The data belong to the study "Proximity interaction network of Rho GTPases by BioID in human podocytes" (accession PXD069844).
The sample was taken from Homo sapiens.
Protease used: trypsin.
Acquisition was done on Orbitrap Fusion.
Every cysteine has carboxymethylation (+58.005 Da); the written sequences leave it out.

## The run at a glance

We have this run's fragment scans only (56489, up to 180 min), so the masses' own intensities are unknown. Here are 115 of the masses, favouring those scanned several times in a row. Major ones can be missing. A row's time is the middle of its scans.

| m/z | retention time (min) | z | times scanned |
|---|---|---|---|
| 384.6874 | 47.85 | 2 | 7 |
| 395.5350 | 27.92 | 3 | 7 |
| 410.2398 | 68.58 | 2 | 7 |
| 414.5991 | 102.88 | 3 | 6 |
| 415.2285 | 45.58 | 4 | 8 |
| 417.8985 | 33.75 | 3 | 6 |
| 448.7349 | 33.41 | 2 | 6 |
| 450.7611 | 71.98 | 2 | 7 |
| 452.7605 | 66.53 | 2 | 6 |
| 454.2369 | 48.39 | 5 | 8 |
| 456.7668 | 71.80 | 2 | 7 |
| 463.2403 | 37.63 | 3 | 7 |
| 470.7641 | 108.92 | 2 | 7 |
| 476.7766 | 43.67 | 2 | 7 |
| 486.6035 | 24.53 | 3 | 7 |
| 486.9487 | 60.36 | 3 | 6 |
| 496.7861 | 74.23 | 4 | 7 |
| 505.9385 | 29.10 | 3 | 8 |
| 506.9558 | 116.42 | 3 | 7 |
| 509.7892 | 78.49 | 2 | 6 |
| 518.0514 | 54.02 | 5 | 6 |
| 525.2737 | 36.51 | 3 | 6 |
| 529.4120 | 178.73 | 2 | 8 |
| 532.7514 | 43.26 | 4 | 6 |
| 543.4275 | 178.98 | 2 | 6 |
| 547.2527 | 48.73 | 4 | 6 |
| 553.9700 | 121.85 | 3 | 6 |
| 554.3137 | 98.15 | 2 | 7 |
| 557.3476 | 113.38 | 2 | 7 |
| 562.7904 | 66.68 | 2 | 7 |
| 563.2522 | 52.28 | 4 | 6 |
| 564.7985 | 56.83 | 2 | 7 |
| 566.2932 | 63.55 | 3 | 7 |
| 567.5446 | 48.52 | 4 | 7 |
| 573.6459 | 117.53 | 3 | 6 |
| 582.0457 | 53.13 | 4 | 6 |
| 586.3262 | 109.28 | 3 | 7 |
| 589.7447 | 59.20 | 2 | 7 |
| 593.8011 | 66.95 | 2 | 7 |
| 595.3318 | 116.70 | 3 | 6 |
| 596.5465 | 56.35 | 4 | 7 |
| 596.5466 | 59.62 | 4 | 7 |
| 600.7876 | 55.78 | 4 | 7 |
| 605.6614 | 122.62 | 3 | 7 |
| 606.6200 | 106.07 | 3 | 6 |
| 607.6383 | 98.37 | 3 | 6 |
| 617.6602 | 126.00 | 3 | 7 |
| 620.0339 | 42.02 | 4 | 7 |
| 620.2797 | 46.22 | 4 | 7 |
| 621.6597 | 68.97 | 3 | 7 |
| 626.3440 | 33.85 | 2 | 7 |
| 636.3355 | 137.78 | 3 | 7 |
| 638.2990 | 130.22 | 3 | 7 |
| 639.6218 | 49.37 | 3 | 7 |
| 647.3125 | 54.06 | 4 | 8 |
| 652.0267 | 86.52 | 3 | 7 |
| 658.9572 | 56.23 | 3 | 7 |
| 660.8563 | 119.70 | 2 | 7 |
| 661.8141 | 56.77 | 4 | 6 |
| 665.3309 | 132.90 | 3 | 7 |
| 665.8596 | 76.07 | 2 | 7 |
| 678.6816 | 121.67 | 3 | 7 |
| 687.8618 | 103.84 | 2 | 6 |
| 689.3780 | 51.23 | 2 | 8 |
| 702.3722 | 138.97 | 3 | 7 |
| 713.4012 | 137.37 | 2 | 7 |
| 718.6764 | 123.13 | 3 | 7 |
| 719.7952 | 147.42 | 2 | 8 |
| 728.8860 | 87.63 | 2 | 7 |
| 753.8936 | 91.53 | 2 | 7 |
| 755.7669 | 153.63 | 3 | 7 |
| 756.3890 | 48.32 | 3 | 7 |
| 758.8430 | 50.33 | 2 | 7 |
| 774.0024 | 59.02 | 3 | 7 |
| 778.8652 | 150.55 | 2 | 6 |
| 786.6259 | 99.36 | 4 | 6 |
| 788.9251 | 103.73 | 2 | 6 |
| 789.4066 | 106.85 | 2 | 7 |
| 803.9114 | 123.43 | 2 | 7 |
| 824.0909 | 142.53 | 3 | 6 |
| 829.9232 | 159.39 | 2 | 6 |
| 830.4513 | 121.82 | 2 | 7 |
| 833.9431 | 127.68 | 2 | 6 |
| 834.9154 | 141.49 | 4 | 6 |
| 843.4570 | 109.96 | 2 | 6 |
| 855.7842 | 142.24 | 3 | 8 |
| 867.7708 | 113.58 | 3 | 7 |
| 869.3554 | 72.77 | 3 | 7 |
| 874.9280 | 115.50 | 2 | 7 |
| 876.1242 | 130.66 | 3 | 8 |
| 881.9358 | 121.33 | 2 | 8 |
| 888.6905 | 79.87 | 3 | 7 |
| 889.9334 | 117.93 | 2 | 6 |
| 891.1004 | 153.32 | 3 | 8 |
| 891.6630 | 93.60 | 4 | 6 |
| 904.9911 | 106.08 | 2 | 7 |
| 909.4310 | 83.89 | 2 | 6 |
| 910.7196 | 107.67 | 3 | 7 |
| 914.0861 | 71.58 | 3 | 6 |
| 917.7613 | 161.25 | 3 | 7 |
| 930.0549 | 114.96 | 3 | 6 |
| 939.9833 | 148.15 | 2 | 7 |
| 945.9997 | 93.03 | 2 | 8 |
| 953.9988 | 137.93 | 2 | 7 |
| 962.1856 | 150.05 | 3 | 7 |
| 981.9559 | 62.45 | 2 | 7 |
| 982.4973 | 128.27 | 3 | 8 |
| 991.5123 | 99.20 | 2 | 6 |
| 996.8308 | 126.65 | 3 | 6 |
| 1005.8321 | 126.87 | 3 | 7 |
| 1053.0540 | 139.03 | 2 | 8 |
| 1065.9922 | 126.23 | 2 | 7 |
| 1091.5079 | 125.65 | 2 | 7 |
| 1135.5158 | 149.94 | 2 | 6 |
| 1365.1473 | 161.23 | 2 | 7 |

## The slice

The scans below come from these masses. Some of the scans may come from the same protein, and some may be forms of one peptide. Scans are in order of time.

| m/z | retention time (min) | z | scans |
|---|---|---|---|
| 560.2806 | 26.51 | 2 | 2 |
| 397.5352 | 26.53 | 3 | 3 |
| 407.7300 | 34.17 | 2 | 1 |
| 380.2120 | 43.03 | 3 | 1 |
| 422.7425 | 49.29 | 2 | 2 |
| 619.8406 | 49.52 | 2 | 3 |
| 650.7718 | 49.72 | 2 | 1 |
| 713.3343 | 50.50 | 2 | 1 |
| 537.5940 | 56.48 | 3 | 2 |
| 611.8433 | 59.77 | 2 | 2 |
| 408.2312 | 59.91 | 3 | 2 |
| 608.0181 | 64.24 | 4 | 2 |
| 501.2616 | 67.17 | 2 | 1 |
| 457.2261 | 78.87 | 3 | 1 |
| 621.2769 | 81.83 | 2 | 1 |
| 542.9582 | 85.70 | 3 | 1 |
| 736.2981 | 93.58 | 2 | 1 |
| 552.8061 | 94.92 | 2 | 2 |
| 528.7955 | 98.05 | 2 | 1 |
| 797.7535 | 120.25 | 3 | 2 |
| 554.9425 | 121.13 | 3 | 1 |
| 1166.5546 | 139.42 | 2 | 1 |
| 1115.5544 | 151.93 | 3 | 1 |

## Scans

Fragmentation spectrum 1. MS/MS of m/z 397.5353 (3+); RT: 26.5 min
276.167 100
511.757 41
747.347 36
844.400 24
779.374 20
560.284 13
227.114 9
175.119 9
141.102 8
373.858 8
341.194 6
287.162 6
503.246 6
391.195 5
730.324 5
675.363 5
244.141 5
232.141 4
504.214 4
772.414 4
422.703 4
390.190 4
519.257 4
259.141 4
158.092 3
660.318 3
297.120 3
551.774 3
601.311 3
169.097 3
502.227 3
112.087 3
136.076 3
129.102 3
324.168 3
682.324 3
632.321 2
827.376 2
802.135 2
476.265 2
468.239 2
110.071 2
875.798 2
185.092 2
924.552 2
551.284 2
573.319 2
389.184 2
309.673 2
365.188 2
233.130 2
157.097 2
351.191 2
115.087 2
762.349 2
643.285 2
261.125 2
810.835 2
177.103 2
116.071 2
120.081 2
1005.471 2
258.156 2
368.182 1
Labelled peaks:
112.087 imm R-17
136.076 imm Y
141.102 a2
157.097 int PS-28
158.092 y1-17
169.097 b2
175.119 y1
185.092 int PS
233.130 int PY-28
244.141 int SR
258.156 y2-18
259.141 y2-17
261.125 int PY
276.167 y2
341.194 int PSR
373.858 y9^3+
389.184 int PYQ
390.190 y6^2+
391.195 y3
468.239 y7^2+
502.227 y4-17
503.246 y8-17^2+
504.214 int PYQD
511.757 y8^2+
519.257 y4
551.284 y9-18^2+
551.774 y9-17^2+
560.284 y9^2+
601.311 int PSRPY
682.324 y5
762.349 y6-17
779.374 y6
1005.471 y8-17
Best candidate: APSRPYQDTR [99%]

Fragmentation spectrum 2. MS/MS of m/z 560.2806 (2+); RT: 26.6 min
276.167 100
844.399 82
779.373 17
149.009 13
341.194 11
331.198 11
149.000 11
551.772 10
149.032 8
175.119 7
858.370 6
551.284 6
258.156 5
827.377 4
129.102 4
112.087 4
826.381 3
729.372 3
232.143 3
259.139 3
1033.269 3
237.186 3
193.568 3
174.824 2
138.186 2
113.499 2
Relative to scan 1, the neutral mass is about 71.04 Da lighter. The peaks in common include scan 1's y1, y2 and y6.
Labelled peaks:
112.087 imm R-17
175.119 y1
258.156 y2-18
259.139 y2-17
276.167 y2
341.194 b3
551.284 parent-18^2+
551.772 parent-17^2+
729.372 b6
779.373 y6
826.381 b7-18
827.377 b7-17
844.399 b7
Best candidate: PSRPYQDTR [98%]

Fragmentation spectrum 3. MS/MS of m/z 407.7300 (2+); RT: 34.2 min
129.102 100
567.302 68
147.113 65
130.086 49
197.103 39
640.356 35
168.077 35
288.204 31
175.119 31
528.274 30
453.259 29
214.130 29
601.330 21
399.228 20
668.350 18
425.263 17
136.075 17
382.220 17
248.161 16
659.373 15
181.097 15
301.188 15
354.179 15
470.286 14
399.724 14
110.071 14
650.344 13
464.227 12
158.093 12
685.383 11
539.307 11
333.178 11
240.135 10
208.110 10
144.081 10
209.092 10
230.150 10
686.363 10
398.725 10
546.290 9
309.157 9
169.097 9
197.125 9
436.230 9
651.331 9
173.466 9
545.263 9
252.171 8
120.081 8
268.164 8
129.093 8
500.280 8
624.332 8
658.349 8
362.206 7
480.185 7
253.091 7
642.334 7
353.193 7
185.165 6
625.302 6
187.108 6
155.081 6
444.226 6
Labelled peaks:
129.102 y1-18
130.086 y1-17
147.113 y1
197.103 b2-17
214.130 b2
230.150 y2-18
240.135 int PAA
248.161 y2
354.179 int PAAN
362.206 y3
382.220 b4
398.725 parent-18^2+
425.263 a5
436.230 b5-17
453.259 b5
539.307 a6
567.302 b6
601.330 y6
640.356 a7
650.344 b7-18
651.331 b7-17
668.350 b7
Best candidate: GRPAANTK [98%]

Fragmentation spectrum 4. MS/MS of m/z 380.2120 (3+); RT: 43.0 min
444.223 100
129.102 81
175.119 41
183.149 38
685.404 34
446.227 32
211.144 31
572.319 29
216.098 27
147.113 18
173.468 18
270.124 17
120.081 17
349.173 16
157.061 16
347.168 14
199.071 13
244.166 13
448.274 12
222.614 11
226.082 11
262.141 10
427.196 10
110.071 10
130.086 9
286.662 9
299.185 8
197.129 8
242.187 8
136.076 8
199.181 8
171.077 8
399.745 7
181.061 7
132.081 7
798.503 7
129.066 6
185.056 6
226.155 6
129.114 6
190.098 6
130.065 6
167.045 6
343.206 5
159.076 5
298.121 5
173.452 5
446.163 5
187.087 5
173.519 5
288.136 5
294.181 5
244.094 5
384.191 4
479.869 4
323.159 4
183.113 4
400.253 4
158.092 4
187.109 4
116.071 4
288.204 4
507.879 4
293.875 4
Labelled peaks:
129.114 imm R
158.092 y1-17
175.119 y1
216.098 a2
222.614 y4^2+
226.082 b2-18
244.094 b2
286.662 y5^2+
299.185 y8^3+
343.206 y6^2+
347.168 y3
399.745 y7^2+
427.196 y4-17
444.223 y4
448.274 y8^2+
572.319 y5
685.404 y6
Best candidate: NEPLLKPGDR [99%]

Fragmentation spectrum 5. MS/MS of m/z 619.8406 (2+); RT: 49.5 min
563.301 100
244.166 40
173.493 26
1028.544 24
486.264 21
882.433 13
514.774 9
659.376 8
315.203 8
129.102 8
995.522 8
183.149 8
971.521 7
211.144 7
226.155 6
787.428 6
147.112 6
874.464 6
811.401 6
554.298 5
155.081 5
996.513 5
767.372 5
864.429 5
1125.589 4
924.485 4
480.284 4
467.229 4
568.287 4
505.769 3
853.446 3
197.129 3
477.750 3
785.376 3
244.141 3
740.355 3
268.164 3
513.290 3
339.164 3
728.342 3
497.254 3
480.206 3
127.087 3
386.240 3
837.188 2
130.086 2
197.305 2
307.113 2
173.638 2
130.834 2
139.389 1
Labelled peaks:
127.087 int PG-28
129.102 y1-18
130.086 y1-17
147.112 y1
155.081 int PG
183.149 a2
211.144 b2
226.155 y2-18
244.166 y2
268.164 b3
315.203 y3
339.164 int PGPS
386.240 y4
467.229 int PGPSQ
477.750 y10-17^2+
486.264 y10^2+
505.769 y11-18^2+
514.774 y11^2+
554.298 y12-18^2+
563.301 y12^2+
659.376 y7
787.428 y8
853.446 b9
874.464 y9
924.485 b10
971.521 y10
995.522 b11
1028.544 y11
1125.589 y12
Best candidate: IPGPSQTTAAAPK [99%]

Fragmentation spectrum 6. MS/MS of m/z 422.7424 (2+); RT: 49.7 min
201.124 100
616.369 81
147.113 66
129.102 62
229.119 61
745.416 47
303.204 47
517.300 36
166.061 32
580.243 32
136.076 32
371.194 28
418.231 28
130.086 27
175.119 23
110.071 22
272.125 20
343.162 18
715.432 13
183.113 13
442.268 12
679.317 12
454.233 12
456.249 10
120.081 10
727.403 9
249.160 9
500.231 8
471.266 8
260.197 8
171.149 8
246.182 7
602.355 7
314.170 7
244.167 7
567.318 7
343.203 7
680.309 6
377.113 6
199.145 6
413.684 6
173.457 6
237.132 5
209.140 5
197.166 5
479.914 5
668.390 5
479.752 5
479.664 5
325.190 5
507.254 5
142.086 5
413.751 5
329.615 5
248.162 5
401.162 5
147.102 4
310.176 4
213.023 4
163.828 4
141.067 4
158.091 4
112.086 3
Labelled peaks:
129.102 y1-18
130.086 y1-17
147.113 y1
171.149 int VV-28
199.145 int VV
201.124 a2
229.119 b2
246.182 y2
272.125 int VDG
303.204 y3
310.176 b3-18
314.170 int VVD
371.194 int VVDG
418.231 y4
517.300 y5
616.369 y6
727.403 y7-18
745.416 y7
Best candidate: VEVVDGVK [99%]

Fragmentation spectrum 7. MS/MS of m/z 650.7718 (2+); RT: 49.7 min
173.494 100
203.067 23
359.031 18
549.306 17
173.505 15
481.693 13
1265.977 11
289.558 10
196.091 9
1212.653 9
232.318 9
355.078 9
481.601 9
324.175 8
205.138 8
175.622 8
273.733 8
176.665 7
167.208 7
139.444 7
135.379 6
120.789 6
Labelled peaks:
203.067 b2
549.306 y5
Best candidate: SDEGESM[Oxidation]PTFGK [60%]; or none of these [40%]

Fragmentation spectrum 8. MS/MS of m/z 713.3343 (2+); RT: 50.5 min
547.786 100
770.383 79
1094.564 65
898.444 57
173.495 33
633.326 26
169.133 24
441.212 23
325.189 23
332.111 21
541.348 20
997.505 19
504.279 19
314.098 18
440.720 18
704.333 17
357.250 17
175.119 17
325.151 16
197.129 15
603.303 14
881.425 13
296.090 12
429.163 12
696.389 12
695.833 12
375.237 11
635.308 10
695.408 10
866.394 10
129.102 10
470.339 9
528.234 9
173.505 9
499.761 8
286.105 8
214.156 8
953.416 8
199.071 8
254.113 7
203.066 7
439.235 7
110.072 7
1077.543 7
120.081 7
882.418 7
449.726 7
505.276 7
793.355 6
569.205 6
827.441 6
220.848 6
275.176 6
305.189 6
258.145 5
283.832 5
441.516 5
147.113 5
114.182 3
Labelled peaks:
110.072 imm H
169.133 int PV-28
175.119 y1
197.129 int PV
203.066 b2
314.098 b3-18
325.189 int PVQ
332.111 b3
375.237 y3
429.163 b4
440.720 y7-18^2+
441.212 y7-17^2+
449.726 y7^2+
504.279 y4
528.234 b5
547.786 y9^2+
603.303 y10-18^2+
633.326 y5
704.333 parent-18^2+
770.383 y6
793.355 b7
881.425 y7-17
898.444 y7
997.505 y8
1077.543 y9-17
1094.564 y9
Best candidate: [Formyl]-SSEPVQHEESIR [75%]; or S[Formyl]SEPVQHEESIR [10%]; or SS[Formyl]EPVQHEESIR [10%]

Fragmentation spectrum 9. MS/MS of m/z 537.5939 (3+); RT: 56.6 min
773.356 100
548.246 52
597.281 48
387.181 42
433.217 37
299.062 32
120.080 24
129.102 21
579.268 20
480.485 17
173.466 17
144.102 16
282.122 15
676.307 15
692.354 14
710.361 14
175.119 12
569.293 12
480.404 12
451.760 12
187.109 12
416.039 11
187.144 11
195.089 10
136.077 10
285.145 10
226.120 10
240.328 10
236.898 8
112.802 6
Labelled peaks:
120.080 imm F
175.119 y1
195.089 b2
226.120 int QP
282.122 b3
387.181 y7^2+
433.217 y4
548.246 y5
579.268 b6-18
597.281 b6
676.307 y6
692.354 b7-18
710.361 b7
773.356 y7
Best candidate: GHSPAFLQPQN[Deamidated]GNSR [99%]

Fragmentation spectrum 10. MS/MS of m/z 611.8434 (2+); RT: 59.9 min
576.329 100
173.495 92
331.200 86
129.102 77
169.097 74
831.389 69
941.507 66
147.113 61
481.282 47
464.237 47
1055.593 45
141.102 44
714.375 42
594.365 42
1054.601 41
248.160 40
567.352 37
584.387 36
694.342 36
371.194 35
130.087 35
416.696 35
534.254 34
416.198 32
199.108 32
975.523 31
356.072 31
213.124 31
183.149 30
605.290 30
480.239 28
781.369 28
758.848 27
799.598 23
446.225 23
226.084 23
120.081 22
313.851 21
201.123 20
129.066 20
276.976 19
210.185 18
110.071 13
Labelled peaks:
110.071 imm H
129.102 y1-18
130.087 y1-17
141.102 a2
147.113 y1
169.097 b2
248.160 y2
446.225 y4-18
464.237 y4
576.329 y11^2+
714.375 y6
941.507 y9
975.523 b10
1054.601 y10
Best candidate: APLGGIHISETK [99%]

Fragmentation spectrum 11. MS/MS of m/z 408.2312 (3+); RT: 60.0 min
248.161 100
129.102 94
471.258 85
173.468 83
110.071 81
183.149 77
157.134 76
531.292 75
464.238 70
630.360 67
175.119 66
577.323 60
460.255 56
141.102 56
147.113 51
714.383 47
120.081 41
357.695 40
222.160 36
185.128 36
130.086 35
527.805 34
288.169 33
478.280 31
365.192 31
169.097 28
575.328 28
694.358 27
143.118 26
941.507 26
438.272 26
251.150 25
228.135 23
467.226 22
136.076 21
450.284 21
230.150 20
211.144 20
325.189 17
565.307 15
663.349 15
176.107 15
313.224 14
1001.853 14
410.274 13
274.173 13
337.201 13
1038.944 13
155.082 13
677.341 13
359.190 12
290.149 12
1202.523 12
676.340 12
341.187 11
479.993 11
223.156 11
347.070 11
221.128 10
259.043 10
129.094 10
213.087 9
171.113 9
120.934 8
Same neutral mass as scan 10, in a different charge state and at about the same time. The peaks in common include scan 10's b2, y1, y2, y4, y6 and y9.
Labelled peaks:
110.071 imm H
129.102 y1-18
130.086 y1-17
141.102 a2
147.113 y1
169.097 b2
228.135 int LGG
230.150 y2-18
248.161 y2
325.189 int PLGG
357.695 y6^2+
359.190 y3-18
365.192 int GGIH
438.272 int PLGGI
464.238 y4
467.226 int HISE
471.258 y9^2+
527.805 y10^2+
577.323 y5
714.383 y6
941.507 y9
Best candidate: APLGGIHISETK [99%]

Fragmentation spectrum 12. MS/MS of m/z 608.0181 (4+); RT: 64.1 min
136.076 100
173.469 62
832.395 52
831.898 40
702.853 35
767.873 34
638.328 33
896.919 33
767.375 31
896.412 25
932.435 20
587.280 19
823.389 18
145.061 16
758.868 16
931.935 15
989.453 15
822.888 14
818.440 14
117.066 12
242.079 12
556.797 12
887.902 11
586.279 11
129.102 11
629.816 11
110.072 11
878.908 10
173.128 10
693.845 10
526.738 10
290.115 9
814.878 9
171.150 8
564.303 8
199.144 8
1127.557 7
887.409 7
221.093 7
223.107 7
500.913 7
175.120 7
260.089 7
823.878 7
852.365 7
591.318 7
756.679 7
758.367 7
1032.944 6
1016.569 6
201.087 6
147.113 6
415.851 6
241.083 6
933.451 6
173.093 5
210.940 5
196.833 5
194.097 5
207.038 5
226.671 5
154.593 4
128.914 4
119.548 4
Labelled peaks:
110.072 imm H
117.066 a2
129.102 y1-18
136.076 imm Y
145.061 b2
147.113 y1
173.093 int AE-28
201.087 int AE
221.093 int YG
242.079 int GSD-18
260.089 int GSD
290.115 b3-18
556.797 y9^2+
587.280 y5
629.816 y10-17^2+
638.328 y10^2+
693.845 y11-18^2+
702.853 y11^2+
758.367 y12-18^2+
758.868 y12-17^2+
767.375 y12^2+
767.873 y12^2+ M+1
822.888 y13-18^2+
823.389 y13-17^2+
831.898 y13^2+
832.395 y13^2+ M+1
887.409 y14-18^2+
887.902 y14-17^2+
896.412 y14^2+
896.919 y14^2+ M+1
931.935 y15^2+
932.435 y15^2+ M+1
989.453 y16^2+
1032.944 y17^2+
Best candidate: GSYGSDAEEEEYRQQLSEHSK [99%]

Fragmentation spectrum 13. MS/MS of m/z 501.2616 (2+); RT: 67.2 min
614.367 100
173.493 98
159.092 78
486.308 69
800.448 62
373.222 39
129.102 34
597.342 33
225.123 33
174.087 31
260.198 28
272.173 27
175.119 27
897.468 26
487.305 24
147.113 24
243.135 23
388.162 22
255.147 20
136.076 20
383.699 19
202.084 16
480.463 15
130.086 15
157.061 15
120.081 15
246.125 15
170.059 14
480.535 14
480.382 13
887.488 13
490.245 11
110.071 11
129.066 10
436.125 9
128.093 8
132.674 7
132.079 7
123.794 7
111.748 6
Labelled peaks:
159.092 imm W
174.087 a2
175.119 y1
202.084 b2
255.147 y2-17
272.173 y2
373.222 y3
388.162 b3
486.308 y4
597.342 y5-17
614.367 y5
800.448 y6
887.488 y7
Best candidate: NSWQITPR [99%]

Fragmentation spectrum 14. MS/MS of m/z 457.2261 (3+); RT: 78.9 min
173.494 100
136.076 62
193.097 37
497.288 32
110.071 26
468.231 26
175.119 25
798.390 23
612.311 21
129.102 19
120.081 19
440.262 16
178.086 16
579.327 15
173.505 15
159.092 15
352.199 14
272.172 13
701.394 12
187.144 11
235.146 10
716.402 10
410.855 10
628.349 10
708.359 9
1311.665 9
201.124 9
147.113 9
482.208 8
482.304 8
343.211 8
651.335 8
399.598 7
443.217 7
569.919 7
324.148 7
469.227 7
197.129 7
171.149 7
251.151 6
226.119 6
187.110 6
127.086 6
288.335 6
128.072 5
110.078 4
Labelled peaks:
110.071 imm H
136.076 imm Y
159.092 imm W
175.119 y1
193.097 a2
226.119 int GPA
251.151 int IH
272.172 y2
324.148 int HW
343.211 y3
352.199 int TIH
440.262 y4
468.231 y8^2+
497.288 y5
612.311 y6
798.390 y7
Best candidate: GYTIHWN[Deamidated]GPAPR [99%]

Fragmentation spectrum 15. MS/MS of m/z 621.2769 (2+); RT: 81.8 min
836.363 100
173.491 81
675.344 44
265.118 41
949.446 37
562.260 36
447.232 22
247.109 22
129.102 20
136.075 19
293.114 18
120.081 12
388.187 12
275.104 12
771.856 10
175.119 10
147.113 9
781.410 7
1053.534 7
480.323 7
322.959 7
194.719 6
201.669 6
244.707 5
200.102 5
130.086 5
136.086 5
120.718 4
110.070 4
Labelled peaks:
136.075 imm Y
175.119 y1
265.118 a2
275.104 b2-18
293.114 b2
388.187 b3-18
447.232 y4
562.260 y5
675.344 y6
836.363 y7
949.446 y8
Best candidate: EYLCLDNSAR [99%]

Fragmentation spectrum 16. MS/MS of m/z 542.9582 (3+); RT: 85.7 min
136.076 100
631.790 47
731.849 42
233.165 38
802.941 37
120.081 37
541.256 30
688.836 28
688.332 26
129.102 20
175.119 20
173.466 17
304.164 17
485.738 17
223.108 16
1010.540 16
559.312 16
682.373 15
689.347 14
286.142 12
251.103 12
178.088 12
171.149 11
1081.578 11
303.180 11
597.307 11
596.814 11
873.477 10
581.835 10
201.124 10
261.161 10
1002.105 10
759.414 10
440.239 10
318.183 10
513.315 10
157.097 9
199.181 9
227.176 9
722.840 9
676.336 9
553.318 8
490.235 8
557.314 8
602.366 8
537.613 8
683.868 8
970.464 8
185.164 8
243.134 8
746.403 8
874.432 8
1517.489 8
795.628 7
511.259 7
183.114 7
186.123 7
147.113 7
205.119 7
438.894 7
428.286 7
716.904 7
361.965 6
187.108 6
Labelled peaks:
120.081 imm F
175.119 y1
233.165 a2
261.161 b2
286.142 int GVE
303.180 y3
318.183 b3
440.239 y4
553.318 y5
596.814 y12-18^2+
597.307 y12-17^2+
682.373 y6
683.868 y14^2+
1010.540 y10
1081.578 y11
Best candidate: FIGVEAGGTLELHGAR [99%]

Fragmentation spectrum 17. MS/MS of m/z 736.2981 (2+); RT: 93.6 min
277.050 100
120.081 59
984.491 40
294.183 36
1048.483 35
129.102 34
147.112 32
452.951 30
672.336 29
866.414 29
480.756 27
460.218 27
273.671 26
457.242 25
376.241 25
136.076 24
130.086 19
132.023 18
Labelled peaks:
120.081 imm F
129.102 y1-18
130.086 y1-17
136.076 imm Y
147.112 y1
277.050 b2
294.183 y2
457.242 y3
672.336 y5
1048.483 y8
Best candidate: CDFTQM[Oxidation]SQYFK [99%]

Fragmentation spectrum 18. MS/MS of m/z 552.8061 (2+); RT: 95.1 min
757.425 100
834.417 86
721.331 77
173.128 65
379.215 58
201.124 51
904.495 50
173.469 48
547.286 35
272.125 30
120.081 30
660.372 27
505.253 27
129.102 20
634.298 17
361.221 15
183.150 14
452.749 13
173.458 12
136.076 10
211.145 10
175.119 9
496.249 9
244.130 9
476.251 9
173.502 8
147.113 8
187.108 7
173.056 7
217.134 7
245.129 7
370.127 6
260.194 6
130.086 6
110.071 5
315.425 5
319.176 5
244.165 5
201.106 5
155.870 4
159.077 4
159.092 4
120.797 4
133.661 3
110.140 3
Labelled peaks:
120.081 imm F
173.128 a2
175.119 y1
183.150 int PL-28
187.108 int VS
201.124 b2
211.145 int PL
245.129 y2-17
361.221 y3
379.215 y7^2+
452.749 y8^2+
476.251 y4
547.286 y5
660.372 y6
757.425 y7
904.495 y8
Best candidate: TVFPLADVSR [99%]
Probably mixed in: DGVLSEWSGR, charge 2, m/z 553.27; its peaks: b2 173.056, b3 272.125, y3 319.176, y4 505.253, y5 634.298, y6 721.331, y7 834.417

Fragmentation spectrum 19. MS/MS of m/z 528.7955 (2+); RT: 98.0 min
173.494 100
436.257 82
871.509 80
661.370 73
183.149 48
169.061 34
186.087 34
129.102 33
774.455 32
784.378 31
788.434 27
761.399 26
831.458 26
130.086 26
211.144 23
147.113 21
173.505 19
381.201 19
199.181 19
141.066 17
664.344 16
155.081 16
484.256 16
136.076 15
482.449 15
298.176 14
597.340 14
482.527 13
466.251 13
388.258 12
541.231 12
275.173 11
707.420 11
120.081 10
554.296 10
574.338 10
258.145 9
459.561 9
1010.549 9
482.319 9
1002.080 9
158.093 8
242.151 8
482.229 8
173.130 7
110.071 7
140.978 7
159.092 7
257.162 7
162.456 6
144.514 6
Labelled peaks:
129.102 y1-18
130.086 y1-17
147.113 y1
158.093 a2
159.092 imm W
169.061 b2-17
183.149 int PL-28
186.087 b2
211.144 int PL
242.151 int IQ
257.162 y2-18
258.145 y2-17
275.173 y2
298.176 int PLS
388.258 y3
436.257 y7^2+
484.256 int PLSW
574.338 y4
597.340 int PLSWI
661.370 y5
774.455 y6
871.509 y7
Best candidate: ANPLSWIQK [99%]

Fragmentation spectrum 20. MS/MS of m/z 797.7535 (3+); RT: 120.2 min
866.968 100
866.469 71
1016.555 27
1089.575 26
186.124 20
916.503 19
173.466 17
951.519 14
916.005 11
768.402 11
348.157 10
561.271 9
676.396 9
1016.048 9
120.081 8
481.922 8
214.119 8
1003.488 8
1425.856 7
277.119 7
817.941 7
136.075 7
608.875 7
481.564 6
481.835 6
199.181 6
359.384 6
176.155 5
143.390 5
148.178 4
Labelled peaks:
120.081 imm F
186.124 a2
214.119 b2
277.119 int FE
348.157 int FEA
561.271 b5
676.396 y5
768.402 y14^2+
817.941 y15^2+
866.469 y16^2+
866.968 y16^2+ M+1
916.005 y17^2+
916.503 y17^2+ M+1
951.519 y18^2+
1016.048 y19^2+
1089.575 y20^2+
Best candidate: NVFEAVPVTTGGAPIFDRPFTR [90%]

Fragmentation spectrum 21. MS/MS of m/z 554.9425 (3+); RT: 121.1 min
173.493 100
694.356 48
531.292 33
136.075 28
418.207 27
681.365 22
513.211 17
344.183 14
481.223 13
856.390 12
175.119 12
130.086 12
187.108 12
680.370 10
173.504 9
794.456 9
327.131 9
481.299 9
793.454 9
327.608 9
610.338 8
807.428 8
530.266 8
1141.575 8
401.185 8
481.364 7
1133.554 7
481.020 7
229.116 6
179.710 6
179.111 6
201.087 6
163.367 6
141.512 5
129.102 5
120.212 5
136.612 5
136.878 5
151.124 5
Labelled peaks: -
Best candidate: unknown

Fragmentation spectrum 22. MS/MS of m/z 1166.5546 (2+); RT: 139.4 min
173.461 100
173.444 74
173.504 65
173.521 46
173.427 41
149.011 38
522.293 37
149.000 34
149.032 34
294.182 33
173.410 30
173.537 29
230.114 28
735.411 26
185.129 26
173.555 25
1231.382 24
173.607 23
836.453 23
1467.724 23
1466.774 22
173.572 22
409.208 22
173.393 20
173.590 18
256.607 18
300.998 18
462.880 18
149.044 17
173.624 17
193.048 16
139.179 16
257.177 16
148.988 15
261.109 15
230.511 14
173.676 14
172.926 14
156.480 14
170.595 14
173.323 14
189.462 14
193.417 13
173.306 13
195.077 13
Labelled peaks:
185.129 b2
294.182 y2
409.208 y3
522.293 y4
735.411 y6
836.453 y7
Best candidate: ALTQACGYSEAETLTNVLDFK [90%]

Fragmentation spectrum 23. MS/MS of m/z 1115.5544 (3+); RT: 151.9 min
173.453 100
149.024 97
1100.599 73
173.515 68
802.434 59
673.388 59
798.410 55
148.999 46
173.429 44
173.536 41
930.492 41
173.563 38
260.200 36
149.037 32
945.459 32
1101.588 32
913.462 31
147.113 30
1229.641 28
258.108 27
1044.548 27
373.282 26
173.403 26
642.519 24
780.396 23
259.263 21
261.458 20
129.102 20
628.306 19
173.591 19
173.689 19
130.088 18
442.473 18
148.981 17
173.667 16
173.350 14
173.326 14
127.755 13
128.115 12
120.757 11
Labelled peaks:
129.102 y1-18
130.088 y1-17
147.113 y1
258.108 int QE
260.200 y2
373.282 y3
628.306 b7
673.388 y6
780.396 b9-18
798.410 b9
802.434 y7
913.462 y8-17
930.492 y8
945.459 b10
1044.548 b11
1100.599 y10
1229.641 y11
Best candidate: LAGGN[Deamidated]DVGIFVAGIQEGTSAEQEGLQEGDQILK [80%]; or none of these [20%]

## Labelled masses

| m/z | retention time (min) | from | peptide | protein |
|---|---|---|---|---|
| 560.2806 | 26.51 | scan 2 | PSRPYQDTR | TJP2 |
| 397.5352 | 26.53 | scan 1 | APSRPYQDTR | TJP2 |
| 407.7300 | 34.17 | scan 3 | GRPAANTK | RPS8 |
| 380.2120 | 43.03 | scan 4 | NEPLLKPGDR | DIP2A |
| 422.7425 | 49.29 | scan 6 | VEVVDGVK | CEMIP2 |
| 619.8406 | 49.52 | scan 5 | IPGPSQTTAAAPK | DIP2A |
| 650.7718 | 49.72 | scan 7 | SDEGESM[Oxidation]PTFGK (uncertain) | CEMIP2, if the peptide is right |
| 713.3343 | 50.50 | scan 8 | [Formyl]-SSEPVQHEESIR (site uncertain) | TJP2 |
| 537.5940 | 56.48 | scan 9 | GHSPAFLQPQN[Deamidated]GNSR | CEMIP2 |
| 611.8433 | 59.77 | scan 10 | APLGGIHISETK | DIP2A |
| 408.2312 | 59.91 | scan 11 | APLGGIHISETK | DIP2A |
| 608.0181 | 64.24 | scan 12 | GSYGSDAEEEEYRQQLSEHSK | TJP2 |
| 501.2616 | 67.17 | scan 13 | NSWQITPR | CEMIP2 |
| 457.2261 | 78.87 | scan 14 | GYTIHWN[Deamidated]GPAPR | CEMIP2 |
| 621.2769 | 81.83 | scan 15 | EYLCLDNSAR | CEMIP2 |
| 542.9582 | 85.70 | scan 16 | FIGVEAGGTLELHGAR | CEMIP2 |
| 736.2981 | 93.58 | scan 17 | CDFTQM[Oxidation]SQYFK | TOP1 |
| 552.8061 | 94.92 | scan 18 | TVFPLADVSR | CEMIP2 |
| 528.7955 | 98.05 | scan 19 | ANPLSWIQK | DIP2A |
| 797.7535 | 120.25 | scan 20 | NVFEAVPVTTGGAPIFDRPFTR | DIP2A |
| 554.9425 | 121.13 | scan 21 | unassigned | - |
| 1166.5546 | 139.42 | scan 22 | ALTQACGYSEAETLTNVLDFK | DIP2A |
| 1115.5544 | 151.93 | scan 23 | LAGGN[Deamidated]DVGIFVAGIQEGTSAEQEGLQEGDQILK (uncertain) | TJP2, if the peptide is right |

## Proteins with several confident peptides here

- Scans 1, 2, 8 and 12: 4 peptides of Tight junction protein 2 (TJP2, Q9UDY2). These scans cover residues 952-963 and 1145-1175 of its 1190 residues. Scan 23 may belong here too.
- Scans 4, 5, 10, 11, 19, 20 and 22: 6 peptides of Disco-interacting protein 2 homolog A (DIP2A, Q14689). These scans cover residues 66-78, 389-398, 538-558, 587-595, 768-789 and 903-914 of its 1571 residues.
- Scans 6, 9, 13, 14, 15, 16 and 18: 7 peptides of Cell surface hyaluronidase CEMIP2 (CEMIP2, Q9UHN6). These scans cover residues 8-22, 221-236, 410-417, 747-756, 905-912, 1043-1054 and 1263-1272 of its 1383 residues. Scan 7 may belong here too.